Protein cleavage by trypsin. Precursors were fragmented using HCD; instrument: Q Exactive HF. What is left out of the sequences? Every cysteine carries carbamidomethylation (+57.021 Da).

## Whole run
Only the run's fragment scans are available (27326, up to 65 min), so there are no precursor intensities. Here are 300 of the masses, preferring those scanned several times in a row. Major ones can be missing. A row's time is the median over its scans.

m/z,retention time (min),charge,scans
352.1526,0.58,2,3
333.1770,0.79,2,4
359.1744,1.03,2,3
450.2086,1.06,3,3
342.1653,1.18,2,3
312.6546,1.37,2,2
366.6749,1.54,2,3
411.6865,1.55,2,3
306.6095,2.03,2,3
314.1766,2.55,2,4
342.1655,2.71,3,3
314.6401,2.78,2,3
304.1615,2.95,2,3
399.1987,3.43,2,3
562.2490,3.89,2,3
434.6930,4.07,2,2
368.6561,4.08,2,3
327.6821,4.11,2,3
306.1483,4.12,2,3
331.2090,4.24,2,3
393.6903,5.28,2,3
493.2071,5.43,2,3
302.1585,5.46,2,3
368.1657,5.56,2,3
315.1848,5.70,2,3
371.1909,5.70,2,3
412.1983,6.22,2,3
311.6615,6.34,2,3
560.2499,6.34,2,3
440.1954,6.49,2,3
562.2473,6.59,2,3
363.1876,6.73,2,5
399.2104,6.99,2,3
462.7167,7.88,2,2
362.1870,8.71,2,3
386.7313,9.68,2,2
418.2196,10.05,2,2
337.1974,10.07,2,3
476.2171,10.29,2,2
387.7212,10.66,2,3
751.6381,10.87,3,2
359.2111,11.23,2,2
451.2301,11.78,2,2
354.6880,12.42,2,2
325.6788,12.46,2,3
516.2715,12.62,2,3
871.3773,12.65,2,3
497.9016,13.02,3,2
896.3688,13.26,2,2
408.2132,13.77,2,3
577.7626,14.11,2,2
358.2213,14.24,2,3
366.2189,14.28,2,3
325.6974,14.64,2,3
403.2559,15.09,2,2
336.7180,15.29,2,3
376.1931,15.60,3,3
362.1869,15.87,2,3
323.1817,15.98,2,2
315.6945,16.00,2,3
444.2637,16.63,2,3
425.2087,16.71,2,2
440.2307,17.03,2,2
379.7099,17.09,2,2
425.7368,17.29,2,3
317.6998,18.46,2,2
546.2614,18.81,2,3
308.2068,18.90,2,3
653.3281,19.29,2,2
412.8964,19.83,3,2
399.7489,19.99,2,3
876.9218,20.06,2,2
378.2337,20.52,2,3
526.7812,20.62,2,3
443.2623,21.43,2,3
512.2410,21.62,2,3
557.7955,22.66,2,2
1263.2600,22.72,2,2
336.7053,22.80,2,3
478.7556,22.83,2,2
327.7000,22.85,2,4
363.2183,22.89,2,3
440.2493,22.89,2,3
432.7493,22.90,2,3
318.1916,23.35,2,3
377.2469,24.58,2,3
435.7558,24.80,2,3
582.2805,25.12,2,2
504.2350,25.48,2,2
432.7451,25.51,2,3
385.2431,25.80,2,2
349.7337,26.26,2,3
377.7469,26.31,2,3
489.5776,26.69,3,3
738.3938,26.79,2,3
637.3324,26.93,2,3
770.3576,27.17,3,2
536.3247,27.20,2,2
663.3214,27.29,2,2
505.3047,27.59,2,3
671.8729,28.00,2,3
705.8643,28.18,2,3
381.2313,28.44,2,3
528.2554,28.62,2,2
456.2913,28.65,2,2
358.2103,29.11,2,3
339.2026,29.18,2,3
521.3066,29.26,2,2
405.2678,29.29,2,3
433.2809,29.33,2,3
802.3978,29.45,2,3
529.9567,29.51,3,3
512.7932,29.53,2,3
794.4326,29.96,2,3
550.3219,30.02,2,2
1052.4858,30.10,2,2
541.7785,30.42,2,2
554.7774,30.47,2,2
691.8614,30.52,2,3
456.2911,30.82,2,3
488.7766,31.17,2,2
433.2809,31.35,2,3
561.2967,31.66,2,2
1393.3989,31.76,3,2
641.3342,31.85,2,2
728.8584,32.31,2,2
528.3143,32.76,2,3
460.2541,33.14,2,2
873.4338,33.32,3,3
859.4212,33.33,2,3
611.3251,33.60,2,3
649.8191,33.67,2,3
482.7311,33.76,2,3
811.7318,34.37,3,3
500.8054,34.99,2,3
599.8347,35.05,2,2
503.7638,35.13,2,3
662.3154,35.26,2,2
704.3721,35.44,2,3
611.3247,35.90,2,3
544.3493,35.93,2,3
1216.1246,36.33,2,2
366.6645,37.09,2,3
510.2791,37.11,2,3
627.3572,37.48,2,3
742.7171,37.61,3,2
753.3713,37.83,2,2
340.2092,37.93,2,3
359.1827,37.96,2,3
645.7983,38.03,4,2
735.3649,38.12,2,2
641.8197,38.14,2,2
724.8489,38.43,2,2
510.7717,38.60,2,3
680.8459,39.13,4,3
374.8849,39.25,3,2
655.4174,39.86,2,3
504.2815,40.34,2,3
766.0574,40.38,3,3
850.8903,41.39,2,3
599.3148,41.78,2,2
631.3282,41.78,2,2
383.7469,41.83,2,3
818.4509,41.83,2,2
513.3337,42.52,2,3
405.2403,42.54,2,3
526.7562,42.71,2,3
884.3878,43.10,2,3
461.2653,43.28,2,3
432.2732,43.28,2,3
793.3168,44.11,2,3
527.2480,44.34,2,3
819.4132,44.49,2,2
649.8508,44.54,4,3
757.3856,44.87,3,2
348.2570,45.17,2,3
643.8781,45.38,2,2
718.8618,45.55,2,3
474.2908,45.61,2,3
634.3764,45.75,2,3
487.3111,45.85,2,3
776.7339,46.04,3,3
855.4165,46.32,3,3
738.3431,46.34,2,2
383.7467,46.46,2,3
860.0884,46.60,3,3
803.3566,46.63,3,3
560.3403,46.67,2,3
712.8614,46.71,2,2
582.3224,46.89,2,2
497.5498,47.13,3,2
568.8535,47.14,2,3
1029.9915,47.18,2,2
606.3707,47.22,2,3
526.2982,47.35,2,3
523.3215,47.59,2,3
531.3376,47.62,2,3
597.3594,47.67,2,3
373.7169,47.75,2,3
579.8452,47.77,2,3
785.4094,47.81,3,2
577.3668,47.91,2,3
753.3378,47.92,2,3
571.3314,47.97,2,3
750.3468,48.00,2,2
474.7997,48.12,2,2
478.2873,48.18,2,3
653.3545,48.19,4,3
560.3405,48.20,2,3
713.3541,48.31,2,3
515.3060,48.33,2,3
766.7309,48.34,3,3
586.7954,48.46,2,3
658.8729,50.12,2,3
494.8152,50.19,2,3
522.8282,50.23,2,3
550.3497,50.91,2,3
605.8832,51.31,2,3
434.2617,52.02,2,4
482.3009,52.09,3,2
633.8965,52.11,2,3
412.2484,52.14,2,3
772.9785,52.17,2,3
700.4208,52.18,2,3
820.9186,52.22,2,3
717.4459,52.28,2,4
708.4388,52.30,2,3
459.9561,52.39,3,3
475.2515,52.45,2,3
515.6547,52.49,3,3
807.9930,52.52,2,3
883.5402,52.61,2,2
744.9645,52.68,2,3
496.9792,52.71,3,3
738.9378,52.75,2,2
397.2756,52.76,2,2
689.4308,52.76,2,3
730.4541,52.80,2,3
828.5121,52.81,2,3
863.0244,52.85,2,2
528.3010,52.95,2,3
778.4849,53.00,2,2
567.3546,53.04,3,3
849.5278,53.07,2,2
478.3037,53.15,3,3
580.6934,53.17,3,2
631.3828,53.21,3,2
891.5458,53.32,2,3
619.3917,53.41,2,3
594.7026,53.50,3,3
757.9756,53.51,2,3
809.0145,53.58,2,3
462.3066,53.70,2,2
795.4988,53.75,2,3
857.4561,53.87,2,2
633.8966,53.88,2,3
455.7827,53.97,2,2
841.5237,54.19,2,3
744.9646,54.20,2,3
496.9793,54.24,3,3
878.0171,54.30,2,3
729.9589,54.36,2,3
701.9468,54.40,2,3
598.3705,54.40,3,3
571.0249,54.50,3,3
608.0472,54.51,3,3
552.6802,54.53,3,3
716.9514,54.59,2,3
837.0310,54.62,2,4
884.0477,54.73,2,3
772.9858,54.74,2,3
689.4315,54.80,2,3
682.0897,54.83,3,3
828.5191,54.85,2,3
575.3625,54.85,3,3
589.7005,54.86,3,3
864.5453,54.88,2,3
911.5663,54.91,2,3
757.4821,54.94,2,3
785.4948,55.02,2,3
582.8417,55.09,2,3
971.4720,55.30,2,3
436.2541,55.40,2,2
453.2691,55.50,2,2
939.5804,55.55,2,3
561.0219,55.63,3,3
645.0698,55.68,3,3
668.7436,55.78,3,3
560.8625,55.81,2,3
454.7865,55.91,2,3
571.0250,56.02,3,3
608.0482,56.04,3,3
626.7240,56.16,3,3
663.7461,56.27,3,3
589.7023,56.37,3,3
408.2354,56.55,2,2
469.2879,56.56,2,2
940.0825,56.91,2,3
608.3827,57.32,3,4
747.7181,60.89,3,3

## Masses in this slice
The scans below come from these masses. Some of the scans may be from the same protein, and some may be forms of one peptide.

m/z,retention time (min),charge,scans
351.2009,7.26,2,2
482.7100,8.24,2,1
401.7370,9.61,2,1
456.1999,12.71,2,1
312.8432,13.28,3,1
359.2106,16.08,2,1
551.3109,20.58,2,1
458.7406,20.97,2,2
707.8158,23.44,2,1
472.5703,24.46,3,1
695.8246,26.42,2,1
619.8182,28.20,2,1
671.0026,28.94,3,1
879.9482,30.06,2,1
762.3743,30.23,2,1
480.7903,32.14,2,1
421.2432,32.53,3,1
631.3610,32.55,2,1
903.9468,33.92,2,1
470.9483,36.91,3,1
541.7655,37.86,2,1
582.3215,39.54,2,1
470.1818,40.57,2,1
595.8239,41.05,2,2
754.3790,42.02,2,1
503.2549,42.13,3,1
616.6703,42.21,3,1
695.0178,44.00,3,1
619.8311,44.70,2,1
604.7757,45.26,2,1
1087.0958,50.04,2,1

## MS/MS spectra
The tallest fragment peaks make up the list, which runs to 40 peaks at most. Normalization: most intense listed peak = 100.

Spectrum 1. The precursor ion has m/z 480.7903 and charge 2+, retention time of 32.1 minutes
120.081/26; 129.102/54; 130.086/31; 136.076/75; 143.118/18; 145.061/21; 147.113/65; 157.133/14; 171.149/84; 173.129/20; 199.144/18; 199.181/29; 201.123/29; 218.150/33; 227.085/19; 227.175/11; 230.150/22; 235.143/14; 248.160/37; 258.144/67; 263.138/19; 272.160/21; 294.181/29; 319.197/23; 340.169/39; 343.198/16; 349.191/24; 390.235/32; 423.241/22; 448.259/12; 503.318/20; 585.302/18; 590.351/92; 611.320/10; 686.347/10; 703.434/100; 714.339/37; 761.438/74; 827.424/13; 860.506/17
Peptide: SGILSIAATK (99%)
Peaks accounted for:
147.113: y1
248.160: y2
319.197: y3
390.235: y4
503.318: y5
590.351: y6
703.434: y7
145.061: b2
258.144: b3
129.102: y1-H2O
130.086: y1-NH3
230.150: a3
272.160: internal-SIA
343.198: internal-SIAA

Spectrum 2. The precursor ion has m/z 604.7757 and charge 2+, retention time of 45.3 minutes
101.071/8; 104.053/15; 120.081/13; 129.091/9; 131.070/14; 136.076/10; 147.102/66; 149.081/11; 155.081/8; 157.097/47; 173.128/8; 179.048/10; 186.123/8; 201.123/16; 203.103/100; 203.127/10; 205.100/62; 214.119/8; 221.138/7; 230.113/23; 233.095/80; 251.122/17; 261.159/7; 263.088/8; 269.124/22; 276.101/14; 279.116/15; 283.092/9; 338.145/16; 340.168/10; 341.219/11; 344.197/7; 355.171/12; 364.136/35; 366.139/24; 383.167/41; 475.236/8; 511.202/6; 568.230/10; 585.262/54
Peptide: TMMFLPGNNPS (99%)
Peaks accounted for:
203.103: y2
585.262: y6
233.095: b2
364.136: b3
511.202: b4
568.230: y6-NH3
205.100: a2
155.081: internal-PG
251.122: internal-MF-CO
261.159: internal-FL
263.088: internal-MM
269.124: internal-PGN
279.116: internal-MF
383.167: internal-PGNN
104.053: imm M
120.081: imm F

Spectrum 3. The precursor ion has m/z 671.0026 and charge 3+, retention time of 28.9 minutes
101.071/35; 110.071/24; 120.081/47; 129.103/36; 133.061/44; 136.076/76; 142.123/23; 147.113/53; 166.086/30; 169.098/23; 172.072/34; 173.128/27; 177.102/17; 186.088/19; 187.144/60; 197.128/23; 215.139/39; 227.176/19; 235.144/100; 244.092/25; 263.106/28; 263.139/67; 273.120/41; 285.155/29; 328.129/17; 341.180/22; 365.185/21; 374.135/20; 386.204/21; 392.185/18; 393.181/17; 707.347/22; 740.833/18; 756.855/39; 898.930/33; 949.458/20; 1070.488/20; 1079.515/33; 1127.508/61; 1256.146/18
Peptide: ITNGISGQLGPEHNSIMDK (99%)
Peaks accounted for:
147.113: y1
393.181: y3
707.347: y6
1070.488: y9
1127.508: y10
756.855: y14(2+)
898.930: y17(2+)
949.458: y18(2+)
215.139: b2
386.204: b4
129.103: y1-H2O
197.128: b2-H2O
187.144: a2
273.120: internal-TNG
285.155: internal-NGI
101.071: imm Q
110.071: imm H

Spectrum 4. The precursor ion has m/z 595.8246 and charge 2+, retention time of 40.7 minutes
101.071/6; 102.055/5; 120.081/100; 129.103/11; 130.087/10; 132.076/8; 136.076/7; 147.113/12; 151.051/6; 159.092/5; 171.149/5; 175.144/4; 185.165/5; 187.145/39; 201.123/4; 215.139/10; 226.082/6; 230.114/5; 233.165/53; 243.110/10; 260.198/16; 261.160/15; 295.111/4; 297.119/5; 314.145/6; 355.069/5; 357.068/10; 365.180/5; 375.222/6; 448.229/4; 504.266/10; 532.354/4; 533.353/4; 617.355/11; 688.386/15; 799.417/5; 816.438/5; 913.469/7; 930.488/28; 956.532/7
Peptide: FLNQALEDLK (99%)
Peaks accounted for:
147.113: y1
260.198: y2
375.222: y3
504.266: y4
617.355: y5
688.386: y6
930.488: y8
261.160: b2
129.103: y1-H2O
130.087: y1-NH3
799.417: y7-NH3
913.469: y8-NH3
233.165: a2
243.110: internal-NQ
314.145: internal-NQA
101.071: imm Q
102.055: imm E
120.081: imm F

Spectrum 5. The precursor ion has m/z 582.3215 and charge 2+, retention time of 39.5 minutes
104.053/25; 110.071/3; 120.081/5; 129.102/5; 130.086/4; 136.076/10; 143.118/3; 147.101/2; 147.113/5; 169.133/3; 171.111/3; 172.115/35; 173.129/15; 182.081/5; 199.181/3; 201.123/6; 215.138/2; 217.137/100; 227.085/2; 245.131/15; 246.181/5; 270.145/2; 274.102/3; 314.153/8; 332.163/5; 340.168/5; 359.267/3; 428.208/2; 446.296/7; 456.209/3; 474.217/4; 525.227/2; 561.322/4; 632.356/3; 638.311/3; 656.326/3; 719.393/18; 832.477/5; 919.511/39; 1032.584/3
Peptide: MISLSADSLVK (99%)
Peaks accounted for:
147.113: y1
246.181: y2
359.267: y3
446.296: y4
561.322: y5
632.356: y6
719.393: y7
832.477: y8
919.511: y9
1032.584: y10
245.131: b2
332.163: b3
129.102: y1-H2O
130.086: y1-NH3
314.153: b3-H2O
217.137: a2
173.129: internal-IS-CO
201.123: internal-IS
274.102: internal-SAD
104.053: imm M

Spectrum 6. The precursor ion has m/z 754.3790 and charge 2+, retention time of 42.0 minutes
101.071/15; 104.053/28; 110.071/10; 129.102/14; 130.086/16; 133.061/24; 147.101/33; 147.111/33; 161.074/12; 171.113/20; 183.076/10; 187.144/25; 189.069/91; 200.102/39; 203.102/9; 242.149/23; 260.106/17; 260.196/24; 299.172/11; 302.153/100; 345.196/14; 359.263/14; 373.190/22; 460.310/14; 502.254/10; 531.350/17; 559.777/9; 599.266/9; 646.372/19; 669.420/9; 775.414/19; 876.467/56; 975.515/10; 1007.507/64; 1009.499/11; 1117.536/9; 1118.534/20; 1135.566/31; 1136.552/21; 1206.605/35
Peptide: MGLAQMTEDATVIK (99%)
Peaks accounted for:
147.111: y1
260.196: y2
359.263: y3
460.310: y4
531.350: y5
646.372: y6
775.414: y7
876.467: y8
1007.507: y9
1135.566: y10
1206.605: y11
189.069: b2
302.153: b3
373.190: b4
129.102: y1-H2O
130.086: y1-NH3
1118.534: y10-NH3
559.777: y10-NH3(2+)
161.074: a2
345.196: a4
171.113: internal-GL
200.102: internal-AQ
242.149: internal-GLA
260.106: internal-QM
101.071: imm Q
104.053: imm M

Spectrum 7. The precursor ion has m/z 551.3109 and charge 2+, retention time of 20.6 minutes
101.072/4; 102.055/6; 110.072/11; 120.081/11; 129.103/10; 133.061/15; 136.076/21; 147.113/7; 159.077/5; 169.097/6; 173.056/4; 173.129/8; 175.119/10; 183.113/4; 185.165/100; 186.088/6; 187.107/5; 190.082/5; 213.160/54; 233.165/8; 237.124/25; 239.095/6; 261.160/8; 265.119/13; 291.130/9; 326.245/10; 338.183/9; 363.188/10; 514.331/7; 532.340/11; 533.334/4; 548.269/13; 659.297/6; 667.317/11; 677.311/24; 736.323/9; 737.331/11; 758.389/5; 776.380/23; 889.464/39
Peptide: VILVEGQTDK (99%)
Peaks accounted for:
147.113: y1
363.188: y3
548.269: y5
677.311: y6
776.380: y7
889.464: y8
213.160: b2
326.245: b3
129.103: y1-H2O
659.297: y6-H2O
185.165: a2
186.088: internal-GQ
101.072: imm Q
102.055: imm E

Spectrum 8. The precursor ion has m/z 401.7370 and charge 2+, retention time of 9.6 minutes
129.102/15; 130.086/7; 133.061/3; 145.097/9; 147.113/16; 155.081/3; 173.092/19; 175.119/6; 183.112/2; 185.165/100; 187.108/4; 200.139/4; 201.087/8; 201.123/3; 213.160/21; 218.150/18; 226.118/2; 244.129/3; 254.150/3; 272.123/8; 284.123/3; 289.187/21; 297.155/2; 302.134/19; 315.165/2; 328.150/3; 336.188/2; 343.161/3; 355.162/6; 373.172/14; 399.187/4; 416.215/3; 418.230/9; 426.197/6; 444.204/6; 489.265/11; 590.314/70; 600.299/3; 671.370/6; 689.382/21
Peptide: IVTAEAAK (99%)
Peaks accounted for:
147.113: y1
218.150: y2
289.187: y3
418.230: y4
489.265: y5
590.314: y6
689.382: y7
213.160: b2
129.102: y1-H2O
130.086: y1-NH3
200.139: y2-H2O
201.123: y2-NH3
671.370: y7-H2O
336.188: y7-H2O(2+)
185.165: a2
145.097: internal-TA-CO
155.081: internal-TA-H2O
173.092: internal-TA
201.087: internal-AE
272.123: internal-AEA
284.123: internal-TAE-H2O
302.134: internal-TAE
343.161: internal-AEAA
373.172: internal-TAEA

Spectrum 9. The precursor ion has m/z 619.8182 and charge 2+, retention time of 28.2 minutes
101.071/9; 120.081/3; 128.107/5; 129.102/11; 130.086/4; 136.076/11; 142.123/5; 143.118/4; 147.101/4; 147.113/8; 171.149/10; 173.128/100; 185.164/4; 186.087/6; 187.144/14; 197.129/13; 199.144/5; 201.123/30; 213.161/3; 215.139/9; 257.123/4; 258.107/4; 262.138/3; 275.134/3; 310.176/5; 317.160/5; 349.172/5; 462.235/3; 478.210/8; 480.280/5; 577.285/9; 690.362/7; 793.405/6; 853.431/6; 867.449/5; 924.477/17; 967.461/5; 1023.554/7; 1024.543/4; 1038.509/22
Peptide: TVANYLVESDK (99%)
Peaks accounted for:
147.113: y1
262.138: y2
349.172: y3
478.210: y4
577.285: y5
690.362: y6
853.431: y7
967.461: y8
1038.509: y9
201.123: b2
129.102: y1-H2O
130.086: y1-NH3
173.128: a2
185.164: internal-LV-CO
186.087: internal-AN
213.161: internal-LV
462.235: internal-ANYL
136.076: imm Y

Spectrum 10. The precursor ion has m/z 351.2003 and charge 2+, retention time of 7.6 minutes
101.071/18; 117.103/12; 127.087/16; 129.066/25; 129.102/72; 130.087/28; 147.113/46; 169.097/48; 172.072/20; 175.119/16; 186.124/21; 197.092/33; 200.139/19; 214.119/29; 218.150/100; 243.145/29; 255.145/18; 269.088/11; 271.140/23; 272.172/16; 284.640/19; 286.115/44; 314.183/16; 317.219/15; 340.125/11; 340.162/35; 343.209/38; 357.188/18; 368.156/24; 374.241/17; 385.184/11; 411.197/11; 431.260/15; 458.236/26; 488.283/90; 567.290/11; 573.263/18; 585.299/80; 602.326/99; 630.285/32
Peptide: VNGGGVAK (99%)
Peaks accounted for:
147.113: y1
218.150: y2
317.219: y3
374.241: y4
431.260: y5
488.283: y6
602.326: y7
214.119: b2
271.140: b3
385.184: b5
129.102: y1-H2O
130.087: y1-NH3
200.139: y2-H2O
585.299: y7-NH3
197.092: b2-NH3
368.156: b5-NH3
186.124: a2
243.145: a3
357.188: a5
172.072: internal-NG
286.115: internal-NGGG

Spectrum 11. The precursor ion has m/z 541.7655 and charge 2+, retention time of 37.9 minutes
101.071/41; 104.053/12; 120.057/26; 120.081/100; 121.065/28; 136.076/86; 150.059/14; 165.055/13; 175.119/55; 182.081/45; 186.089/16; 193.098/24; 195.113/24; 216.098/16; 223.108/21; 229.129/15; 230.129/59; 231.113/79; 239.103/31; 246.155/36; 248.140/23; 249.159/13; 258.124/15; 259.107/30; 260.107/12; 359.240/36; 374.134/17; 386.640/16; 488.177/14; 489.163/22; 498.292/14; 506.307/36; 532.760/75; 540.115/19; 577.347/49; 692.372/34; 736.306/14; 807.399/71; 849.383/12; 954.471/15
Peptide: QFDDAFLAR (99%)
Peaks accounted for:
175.119: y1
246.155: y2
359.240: y3
506.307: y4
577.347: y5
692.372: y6
807.399: y7
954.471: y8
229.129: y2-NH3
258.124: b2-H2O
259.107: b2-NH3
374.134: b3-NH3
488.177: b4-H2O
489.163: b4-NH3
101.071: a1
248.140: a2
532.760: parent-H2O(2+)
120.081: imm F

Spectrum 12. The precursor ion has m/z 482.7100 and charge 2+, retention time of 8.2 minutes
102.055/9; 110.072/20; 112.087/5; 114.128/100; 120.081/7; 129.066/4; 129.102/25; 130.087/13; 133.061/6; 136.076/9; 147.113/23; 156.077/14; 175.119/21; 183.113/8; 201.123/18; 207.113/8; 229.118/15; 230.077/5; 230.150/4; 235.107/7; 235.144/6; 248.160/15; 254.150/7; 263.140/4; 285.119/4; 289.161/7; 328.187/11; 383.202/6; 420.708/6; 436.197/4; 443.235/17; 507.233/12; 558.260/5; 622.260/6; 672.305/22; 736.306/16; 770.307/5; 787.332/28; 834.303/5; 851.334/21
Peptide: IDNDAM[+15.9949]NR (99%)
Peaks accounted for:
175.119: y1
289.161: y2
436.197: y3
507.233: y4
622.260: y5
736.306: y6
851.334: y7
229.118: b2
443.235: y4-CH4SO
558.260: y5-CH4SO
672.305: y6-CH4SO
787.332: y7-CH4SO
834.303: y7-NH3
201.123: a2
112.087: imm R-NH3

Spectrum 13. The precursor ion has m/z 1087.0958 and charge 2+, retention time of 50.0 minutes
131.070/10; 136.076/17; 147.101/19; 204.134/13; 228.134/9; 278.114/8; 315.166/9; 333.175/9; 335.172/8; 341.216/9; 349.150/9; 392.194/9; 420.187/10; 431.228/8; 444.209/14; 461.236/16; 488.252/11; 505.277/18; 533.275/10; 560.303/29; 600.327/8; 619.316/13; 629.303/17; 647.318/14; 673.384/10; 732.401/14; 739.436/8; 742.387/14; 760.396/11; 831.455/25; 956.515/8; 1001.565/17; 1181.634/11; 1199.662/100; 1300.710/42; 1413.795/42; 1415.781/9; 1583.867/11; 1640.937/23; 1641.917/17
Peptide: AAGYGLGGILTPTGLGTIVQEGK (99%)
Peaks accounted for:
204.134: y2
333.175: y3
461.236: y4
560.303: y5
673.384: y6
831.455: y8
1001.565: y10
1199.662: y12
600.327: y12(2+)
1300.710: y13
1413.795: y14
1640.937: y17
420.187: b5
533.275: b6
647.318: b8
760.396: b9
315.166: y3-H2O
444.209: y4-NH3
1181.634: y12-H2O
629.303: b8-H2O
742.387: b9-H2O
956.515: b11-H2O
392.194: a5
505.277: a6
619.316: a8
732.401: a9
228.134: internal-VQ
278.114: internal-GYG
341.216: internal-IVQ
349.150: internal-AGYG
136.076: imm Y

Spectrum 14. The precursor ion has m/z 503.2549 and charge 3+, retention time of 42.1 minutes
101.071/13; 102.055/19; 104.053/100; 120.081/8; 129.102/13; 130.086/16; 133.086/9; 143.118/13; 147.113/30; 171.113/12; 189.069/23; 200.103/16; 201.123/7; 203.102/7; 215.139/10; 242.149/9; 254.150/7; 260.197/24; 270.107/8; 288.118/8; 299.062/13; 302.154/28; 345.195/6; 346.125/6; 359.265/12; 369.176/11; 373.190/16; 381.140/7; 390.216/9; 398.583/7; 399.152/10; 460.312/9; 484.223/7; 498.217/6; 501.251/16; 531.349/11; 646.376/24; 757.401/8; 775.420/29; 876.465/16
Same neutral mass as scan 6, in a different charge state and at about the same time. Shared peaks include scan 6's y1, y2, y3, y4, y5, y6, y7 and y8.
Peptide: MGLAQMTEDATVIK (99%)
Peaks accounted for:
147.113: y1
260.197: y2
359.265: y3
460.312: y4
531.349: y5
646.376: y6
775.420: y7
876.465: y8
189.069: b2
302.154: b3
373.190: b4
501.251: b5
129.102: y1-H2O
130.086: y1-NH3
757.401: y7-H2O
484.223: b5-NH3
345.195: a4
143.118: internal-GL-CO
171.113: internal-GL
200.103: internal-AQ
201.123: internal-TV
242.149: internal-GLA
270.107: internal-DAT-H2O
288.118: internal-DAT
346.125: internal-TED
101.071: imm Q
102.055: imm E
104.053: imm M

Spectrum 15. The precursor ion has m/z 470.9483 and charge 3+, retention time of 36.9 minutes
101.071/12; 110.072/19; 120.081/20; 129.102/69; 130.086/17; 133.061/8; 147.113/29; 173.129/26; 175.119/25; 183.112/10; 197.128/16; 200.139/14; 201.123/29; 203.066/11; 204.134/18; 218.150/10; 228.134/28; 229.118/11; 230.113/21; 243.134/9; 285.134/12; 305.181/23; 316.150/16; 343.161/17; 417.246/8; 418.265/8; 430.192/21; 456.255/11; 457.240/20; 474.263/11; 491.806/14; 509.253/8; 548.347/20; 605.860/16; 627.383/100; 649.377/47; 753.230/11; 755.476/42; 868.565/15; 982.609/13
Peptide: LSDLNIKPILER (99%)
Peaks accounted for:
175.119: y1
417.246: y3
627.383: y5
755.476: y6
868.565: y7
982.609: y8
491.806: y8(2+)
548.347: y9(2+)
605.860: y10(2+)
649.377: y11(2+)
201.123: b2
316.150: b3
183.112: b2-H2O
173.129: a2
200.139: internal-LN-CO
203.066: internal-SD
228.134: internal-LN
229.118: internal-DL
243.134: internal-LE
343.161: internal-DLN
430.192: internal-SDLN

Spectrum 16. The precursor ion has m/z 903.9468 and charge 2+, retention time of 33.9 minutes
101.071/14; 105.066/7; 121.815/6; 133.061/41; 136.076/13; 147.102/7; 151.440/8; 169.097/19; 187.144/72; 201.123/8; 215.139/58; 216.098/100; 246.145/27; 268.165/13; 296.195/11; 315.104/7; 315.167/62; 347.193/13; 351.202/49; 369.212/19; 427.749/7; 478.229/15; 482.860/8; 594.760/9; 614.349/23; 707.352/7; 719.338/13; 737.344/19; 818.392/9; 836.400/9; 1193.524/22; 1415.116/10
Peptide: SQVYSTAVDNQPAVTIN (99%)
Peaks accounted for:
133.061: y1
246.145: y2
347.193: y3
614.349: y6
216.098: b2
315.167: b3
478.229: b4
737.344: b7
719.338: b7-H2O
169.097: internal-PA
187.144: internal-TI-CO
201.123: internal-VT
215.139: internal-TI
268.165: internal-PAV
369.212: internal-PAVT
101.071: imm Q
136.076: imm Y

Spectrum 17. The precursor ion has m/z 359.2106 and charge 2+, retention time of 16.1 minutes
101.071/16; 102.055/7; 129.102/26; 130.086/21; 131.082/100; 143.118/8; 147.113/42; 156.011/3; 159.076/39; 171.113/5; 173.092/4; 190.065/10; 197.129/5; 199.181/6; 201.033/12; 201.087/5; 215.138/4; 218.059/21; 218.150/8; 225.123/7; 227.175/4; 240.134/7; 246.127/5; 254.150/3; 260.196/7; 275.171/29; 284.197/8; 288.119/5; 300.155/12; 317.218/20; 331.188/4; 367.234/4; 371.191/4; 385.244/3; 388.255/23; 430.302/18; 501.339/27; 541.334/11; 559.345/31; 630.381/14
Peptide: SAELGIK (99%)
Peaks accounted for:
147.113: y1
260.196: y2
317.218: y3
430.302: y4
559.345: y5
630.381: y6
159.076: b2
288.119: b3
129.102: y1-H2O
130.086: y1-NH3
541.334: y5-H2O
131.082: a2
143.118: internal-LG-CO
171.113: internal-LG
173.092: internal-AE-CO
201.087: internal-AE
284.197: internal-LGI
300.155: internal-ELG
371.191: internal-AELG
102.055: imm E

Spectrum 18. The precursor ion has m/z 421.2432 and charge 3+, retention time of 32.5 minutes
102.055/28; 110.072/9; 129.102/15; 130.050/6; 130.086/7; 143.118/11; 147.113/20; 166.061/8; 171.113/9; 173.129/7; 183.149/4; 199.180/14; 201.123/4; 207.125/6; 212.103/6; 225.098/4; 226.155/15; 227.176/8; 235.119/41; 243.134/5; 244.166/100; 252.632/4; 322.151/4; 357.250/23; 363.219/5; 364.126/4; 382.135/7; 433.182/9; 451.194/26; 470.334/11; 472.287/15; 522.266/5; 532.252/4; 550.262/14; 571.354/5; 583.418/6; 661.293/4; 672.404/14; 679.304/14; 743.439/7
Peptide: PHSEVELILPK (99%)
Peaks accounted for:
147.113: y1
244.166: y2
357.250: y3
470.334: y4
583.418: y5
235.119: b2
322.151: b3
451.194: b4
550.262: b5
679.304: b6
129.102: y1-H2O
130.086: y1-NH3
226.155: y2-H2O
433.182: b4-H2O
532.252: b5-H2O
661.293: b6-H2O
207.125: a2
522.266: a5
199.180: internal-LI-CO
225.098: internal-HS
227.176: internal-LI
243.134: internal-EL
102.055: imm E
110.072: imm H

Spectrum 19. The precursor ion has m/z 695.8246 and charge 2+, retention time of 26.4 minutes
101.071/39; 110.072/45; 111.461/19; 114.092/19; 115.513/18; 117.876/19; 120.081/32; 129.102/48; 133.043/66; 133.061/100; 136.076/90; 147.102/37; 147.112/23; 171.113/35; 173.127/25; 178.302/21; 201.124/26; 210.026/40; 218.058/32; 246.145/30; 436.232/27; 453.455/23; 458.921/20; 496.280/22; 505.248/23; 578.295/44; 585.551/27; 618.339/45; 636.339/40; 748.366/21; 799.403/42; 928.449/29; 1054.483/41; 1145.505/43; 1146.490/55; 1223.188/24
Peptide: LNHASIYEGCIN (99%)
Peaks accounted for:
133.061: y1
246.145: y2
436.232: b4
636.339: b6
799.403: b7
928.449: b8
1145.505: b10
1146.490: y10-NH3
505.248: b5-H2O
618.339: b6-H2O
173.127: internal-SI-CO
201.124: internal-SI
218.058: internal-GC
110.072: imm H
133.043: imm C(cam)
136.076: imm Y

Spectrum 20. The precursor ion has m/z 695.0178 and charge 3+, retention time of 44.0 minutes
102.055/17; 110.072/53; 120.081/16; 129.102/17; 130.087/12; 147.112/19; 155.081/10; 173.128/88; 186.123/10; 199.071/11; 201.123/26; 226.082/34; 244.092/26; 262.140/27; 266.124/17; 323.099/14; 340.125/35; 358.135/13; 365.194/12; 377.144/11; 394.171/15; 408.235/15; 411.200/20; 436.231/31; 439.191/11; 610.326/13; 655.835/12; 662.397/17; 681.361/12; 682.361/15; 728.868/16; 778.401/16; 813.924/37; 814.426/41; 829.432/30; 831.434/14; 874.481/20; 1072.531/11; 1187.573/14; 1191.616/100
Peptide: ENNVAVGAHPGYPDLLGFGR (90%)
Peaks accounted for:
436.231: y4
662.397: y6
874.481: y8
1191.616: y11
728.868: y14(2+)
778.401: y15(2+)
813.924: y16(2+)
244.092: b2
358.135: b3
655.835: y12-H2O(2+)
226.082: b2-H2O
340.125: b3-H2O
439.191: b4-H2O
102.055: a1
155.081: internal-PG
266.124: internal-GAH
365.194: internal-VGAH
110.072: imm H
120.081: imm F
814.426: y16(2+)+i

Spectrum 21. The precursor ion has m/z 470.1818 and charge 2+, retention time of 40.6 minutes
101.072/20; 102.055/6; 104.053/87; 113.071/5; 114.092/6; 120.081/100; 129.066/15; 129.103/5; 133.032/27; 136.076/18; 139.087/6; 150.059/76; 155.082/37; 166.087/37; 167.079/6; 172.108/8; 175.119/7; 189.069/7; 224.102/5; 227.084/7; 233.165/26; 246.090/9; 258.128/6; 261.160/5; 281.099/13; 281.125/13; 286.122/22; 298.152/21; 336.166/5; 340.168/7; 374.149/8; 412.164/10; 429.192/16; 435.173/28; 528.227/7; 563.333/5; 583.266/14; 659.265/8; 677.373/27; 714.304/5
Peptide: GAGGMMPGMM (99%)
Peaks accounted for:
150.059: y1
281.099: y2
435.173: y4
129.066: b2
374.149: b5
659.265: b8
101.072: a2
246.090: internal-GGM
286.122: internal-MPG
104.053: imm M

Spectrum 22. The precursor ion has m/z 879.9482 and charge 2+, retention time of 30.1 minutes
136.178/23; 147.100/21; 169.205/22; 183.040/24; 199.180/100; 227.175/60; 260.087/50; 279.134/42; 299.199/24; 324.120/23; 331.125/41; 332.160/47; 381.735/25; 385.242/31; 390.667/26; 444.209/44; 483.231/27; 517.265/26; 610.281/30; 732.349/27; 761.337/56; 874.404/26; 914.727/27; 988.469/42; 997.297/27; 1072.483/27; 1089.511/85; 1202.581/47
Peptide: LISDGAITNIDENQQK (90%)
Peaks accounted for:
517.265: y4
761.337: y6
988.469: y8
1089.511: y9
1202.581: y10
227.175: b2
1072.483: y9-NH3
199.180: a2
260.087: internal-SDG
331.125: internal-SDGA
444.209: internal-TNID

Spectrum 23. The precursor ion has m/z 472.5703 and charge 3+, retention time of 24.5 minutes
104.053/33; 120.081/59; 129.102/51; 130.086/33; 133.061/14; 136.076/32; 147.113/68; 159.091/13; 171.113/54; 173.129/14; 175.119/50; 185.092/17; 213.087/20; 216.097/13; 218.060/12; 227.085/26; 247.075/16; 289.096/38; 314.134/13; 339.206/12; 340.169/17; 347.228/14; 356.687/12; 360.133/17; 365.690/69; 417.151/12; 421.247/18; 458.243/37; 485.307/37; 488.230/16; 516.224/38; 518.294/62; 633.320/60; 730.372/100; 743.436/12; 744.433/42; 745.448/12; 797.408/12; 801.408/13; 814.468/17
Peptide: CGAAVGVAPDTIER (99%)
Peaks accounted for:
175.119: y1
518.294: y4
633.320: y5
730.372: y6
365.690: y6(2+)
801.408: y7
218.060: b2
289.096: b3
360.133: b4
516.224: b6
356.687: y6-H2O(2+)
488.230: a6
314.134: internal-PDT

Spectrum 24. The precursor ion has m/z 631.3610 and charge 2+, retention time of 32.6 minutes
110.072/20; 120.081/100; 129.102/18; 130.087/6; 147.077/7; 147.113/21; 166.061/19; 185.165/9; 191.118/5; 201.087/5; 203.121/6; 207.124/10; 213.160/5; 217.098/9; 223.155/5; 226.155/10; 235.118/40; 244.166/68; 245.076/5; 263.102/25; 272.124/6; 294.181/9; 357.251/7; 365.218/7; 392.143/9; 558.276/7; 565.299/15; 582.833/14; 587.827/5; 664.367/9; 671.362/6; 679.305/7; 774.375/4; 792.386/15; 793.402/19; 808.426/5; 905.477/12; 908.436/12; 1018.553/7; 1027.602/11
Same neutral mass as scan 18, in a different charge state and at about the same time. The peaks in common include that scan's b2, b6, y1, y2 and y3.
Peptide: PHSEVELILPK (99%)
Peaks accounted for:
147.113: y1
244.166: y2
357.251: y3
1027.602: y9
582.833: y10(2+)
235.118: b2
679.305: b6
792.386: b7
905.477: b8
1018.553: b9
129.102: y1-H2O
130.087: y1-NH3
226.155: y2-H2O
774.375: b7-H2O
207.124: a2
110.072: imm H

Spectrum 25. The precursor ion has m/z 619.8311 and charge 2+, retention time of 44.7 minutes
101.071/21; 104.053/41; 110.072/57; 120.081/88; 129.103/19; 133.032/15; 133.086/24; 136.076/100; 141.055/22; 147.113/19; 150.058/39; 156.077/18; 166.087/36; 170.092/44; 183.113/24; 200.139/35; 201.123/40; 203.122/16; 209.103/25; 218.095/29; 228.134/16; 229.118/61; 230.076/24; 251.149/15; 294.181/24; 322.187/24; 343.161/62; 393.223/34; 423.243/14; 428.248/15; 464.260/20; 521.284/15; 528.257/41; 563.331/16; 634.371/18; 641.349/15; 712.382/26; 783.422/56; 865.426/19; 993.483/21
Peptide: LDNLAALHAGLM (99%)
Peaks accounted for:
150.058: y1
528.257: y5
641.349: y6
712.382: y7
783.422: y8
229.118: b2
343.161: b3
201.123: a2
322.187: internal-ALH
393.223: internal-AALH
104.053: imm M
110.072: imm H

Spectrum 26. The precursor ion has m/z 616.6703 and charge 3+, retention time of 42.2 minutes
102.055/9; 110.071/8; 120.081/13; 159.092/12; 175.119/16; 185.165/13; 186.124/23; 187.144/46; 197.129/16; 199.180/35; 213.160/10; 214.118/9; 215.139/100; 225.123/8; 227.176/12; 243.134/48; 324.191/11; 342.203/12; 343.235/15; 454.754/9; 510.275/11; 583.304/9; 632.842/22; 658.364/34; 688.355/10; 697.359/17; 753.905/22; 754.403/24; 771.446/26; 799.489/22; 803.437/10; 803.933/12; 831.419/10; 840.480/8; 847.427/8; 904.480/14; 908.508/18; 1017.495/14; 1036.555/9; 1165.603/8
Peptide: ELVLEVEQHLGNNVVR (99%)
Peaks accounted for:
175.119: y1
658.364: y6
771.446: y7
908.508: y8
454.754: y8(2+)
1036.555: y9
1165.603: y10
583.304: y10(2+)
632.842: y11(2+)
697.359: y12(2+)
753.905: y13(2+)
803.437: y14(2+)
243.134: b2
342.203: b3
510.275: y9-NH3(2+)
688.355: y12-H2O(2+)
225.123: b2-H2O
324.191: b3-H2O
102.055: a1
215.139: a2
185.165: internal-LV-CO
186.124: internal-NV-CO
213.160: internal-LV
214.118: internal-NV
110.071: imm H
754.403: y13(2+)+i
803.933: y14(2+)+i

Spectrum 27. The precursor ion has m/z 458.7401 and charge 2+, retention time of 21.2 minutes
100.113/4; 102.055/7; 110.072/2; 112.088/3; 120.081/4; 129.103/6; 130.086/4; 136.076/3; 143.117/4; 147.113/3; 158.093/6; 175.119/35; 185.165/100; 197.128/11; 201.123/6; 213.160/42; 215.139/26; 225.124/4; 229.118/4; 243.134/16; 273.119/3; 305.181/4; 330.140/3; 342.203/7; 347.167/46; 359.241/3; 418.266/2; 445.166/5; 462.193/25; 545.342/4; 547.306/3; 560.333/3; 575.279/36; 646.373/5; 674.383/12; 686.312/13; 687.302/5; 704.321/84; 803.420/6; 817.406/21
Peptide: VLEIDGDR (99%)
Peaks accounted for:
175.119: y1
347.167: y3
462.193: y4
575.279: y5
704.321: y6
817.406: y7
213.160: b2
342.203: b3
158.093: y1-NH3
273.119: y2-NH3
330.140: y3-NH3
445.166: y4-NH3
686.312: y6-H2O
185.165: a2
201.123: internal-ID-CO
215.139: internal-LE-CO
225.124: internal-LE-H2O
229.118: internal-ID
243.134: internal-LE
102.055: imm E
112.088: imm R-NH3

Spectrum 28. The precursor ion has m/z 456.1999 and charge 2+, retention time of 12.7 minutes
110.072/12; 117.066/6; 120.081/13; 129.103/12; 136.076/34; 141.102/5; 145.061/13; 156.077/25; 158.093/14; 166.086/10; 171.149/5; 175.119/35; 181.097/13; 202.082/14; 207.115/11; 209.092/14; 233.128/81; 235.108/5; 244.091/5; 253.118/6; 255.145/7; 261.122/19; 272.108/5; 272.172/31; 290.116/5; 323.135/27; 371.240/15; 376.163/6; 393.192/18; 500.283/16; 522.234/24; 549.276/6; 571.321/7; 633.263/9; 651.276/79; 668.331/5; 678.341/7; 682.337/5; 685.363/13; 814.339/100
Peptide: PYEESMR (99%)
Peaks accounted for:
175.119: y1
393.192: y3
522.234: y4
651.276: y5
814.339: y6
261.122: b2
158.093: y1-NH3
376.163: y3-NH3
633.263: y5-H2O
233.128: a2
136.076: imm Y

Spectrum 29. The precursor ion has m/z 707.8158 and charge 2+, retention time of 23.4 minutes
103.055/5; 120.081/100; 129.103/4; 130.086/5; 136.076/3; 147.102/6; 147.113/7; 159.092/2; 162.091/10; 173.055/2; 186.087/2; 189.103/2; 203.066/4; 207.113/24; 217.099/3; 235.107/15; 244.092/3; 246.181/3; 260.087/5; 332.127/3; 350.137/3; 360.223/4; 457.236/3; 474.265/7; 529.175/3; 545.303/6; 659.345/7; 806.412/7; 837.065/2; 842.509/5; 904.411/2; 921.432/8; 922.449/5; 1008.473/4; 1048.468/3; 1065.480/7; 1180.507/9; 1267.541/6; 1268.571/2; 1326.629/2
Peptide: FSDGSDFNANNVK (99%)
Peaks accounted for:
147.113: y1
246.181: y2
360.223: y3
474.265: y4
545.303: y5
659.345: y6
806.412: y7
921.432: y8
1008.473: y9
1180.507: y11
1267.541: y12
235.107: b2
350.137: b3
129.103: y1-H2O
130.086: y1-NH3
457.236: y4-NH3
904.411: y8-NH3
1048.468: y10-NH3
217.099: b2-H2O
332.127: b3-H2O
207.113: a2
173.055: internal-DG
186.087: internal-NA
203.066: internal-SD
260.087: internal-SDG
120.081: imm F

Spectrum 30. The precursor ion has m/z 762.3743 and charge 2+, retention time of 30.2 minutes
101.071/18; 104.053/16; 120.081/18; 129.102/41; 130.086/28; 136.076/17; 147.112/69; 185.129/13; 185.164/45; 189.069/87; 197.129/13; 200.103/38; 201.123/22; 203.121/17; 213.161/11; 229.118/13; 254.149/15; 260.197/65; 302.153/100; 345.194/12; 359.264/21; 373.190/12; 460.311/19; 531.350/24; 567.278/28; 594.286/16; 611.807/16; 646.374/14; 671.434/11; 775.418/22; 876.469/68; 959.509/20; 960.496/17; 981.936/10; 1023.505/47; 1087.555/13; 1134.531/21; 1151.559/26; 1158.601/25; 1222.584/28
Compared with scan 6, this peptide measures about 15.99 Da heavier. The peaks in common include scan 6's y1, y2, y3, y4, y5, y6, y7 and y8. Moved by the same mass: that scan's y9 to 1023.505, y10 to 1151.559, y11 to 1222.584.
Peptide: MGLAQM[+15.9949]TEDATVIK (99%)
Peaks accounted for:
147.112: y1
260.197: y2
359.264: y3
460.311: y4
531.350: y5
646.374: y6
775.418: y7
876.469: y8
1023.505: y9
1151.559: y10
1222.584: y11
611.807: y11(2+)
189.069: b2
302.153: b3
373.190: b4
129.102: y1-H2O
130.086: y1-NH3
1087.555: y10-CH4SO
1134.531: y10-NH3
567.278: y10-H2O(2+)
1158.601: y11-CH4SO
345.194: a4
185.129: internal-LA
185.164: internal-VI-CO
200.103: internal-AQ
201.123: internal-TV
213.161: internal-VI
101.071: imm Q
104.053: imm M

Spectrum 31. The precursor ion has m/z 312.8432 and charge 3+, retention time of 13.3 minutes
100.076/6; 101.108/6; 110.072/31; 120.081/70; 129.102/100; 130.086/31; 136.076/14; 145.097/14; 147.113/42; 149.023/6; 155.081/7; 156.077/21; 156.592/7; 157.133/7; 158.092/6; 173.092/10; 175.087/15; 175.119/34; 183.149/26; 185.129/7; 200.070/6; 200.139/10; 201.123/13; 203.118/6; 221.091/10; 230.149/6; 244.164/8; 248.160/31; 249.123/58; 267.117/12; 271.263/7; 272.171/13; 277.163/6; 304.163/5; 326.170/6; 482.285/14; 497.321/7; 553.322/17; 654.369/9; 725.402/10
Peptide: AKFNDLTK (90%)
Peaks accounted for:
147.113: y1
248.160: y2
200.139: b2
129.102: y1-H2O
130.086: y1-NH3
230.149: y2-H2O
101.108: imm K
120.081: imm F

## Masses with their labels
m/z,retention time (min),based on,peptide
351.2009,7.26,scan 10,VNGGGVAK
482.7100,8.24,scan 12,IDNDAM[+15.9949]NR
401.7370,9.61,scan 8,IVTAEAAK
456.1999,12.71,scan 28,PYEESMR
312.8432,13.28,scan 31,AKFNDLTK
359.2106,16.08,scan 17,SAELGIK
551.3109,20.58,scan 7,VILVEGQTDK
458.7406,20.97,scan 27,VLEIDGDR
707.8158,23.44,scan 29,FSDGSDFNANNVK
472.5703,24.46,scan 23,CGAAVGVAPDTIER
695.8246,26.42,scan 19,LNHASIYEGCIN
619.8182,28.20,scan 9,TVANYLVESDK
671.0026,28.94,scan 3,ITNGISGQLGPEHNSIMDK
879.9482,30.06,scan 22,LISDGAITNIDENQQK
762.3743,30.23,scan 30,MGLAQM[+15.9949]TEDATVIK
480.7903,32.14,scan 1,SGILSIAATK
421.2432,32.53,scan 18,PHSEVELILPK
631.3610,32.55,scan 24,PHSEVELILPK
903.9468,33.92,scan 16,SQVYSTAVDNQPAVTIN
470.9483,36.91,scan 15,LSDLNIKPILER
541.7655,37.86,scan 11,QFDDAFLAR
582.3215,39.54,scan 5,MISLSADSLVK
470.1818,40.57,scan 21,GAGGMMPGMM
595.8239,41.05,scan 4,FLNQALEDLK
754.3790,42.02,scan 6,MGLAQMTEDATVIK
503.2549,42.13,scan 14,MGLAQMTEDATVIK
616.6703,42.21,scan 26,ELVLEVEQHLGNNVVR
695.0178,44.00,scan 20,ENNVAVGAHPGYPDLLGFGR
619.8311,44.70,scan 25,LDNLAALHAGLM
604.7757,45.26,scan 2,TMMFLPGNNPS
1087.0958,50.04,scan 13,AAGYGLGGILTPTGLGTIVQEGK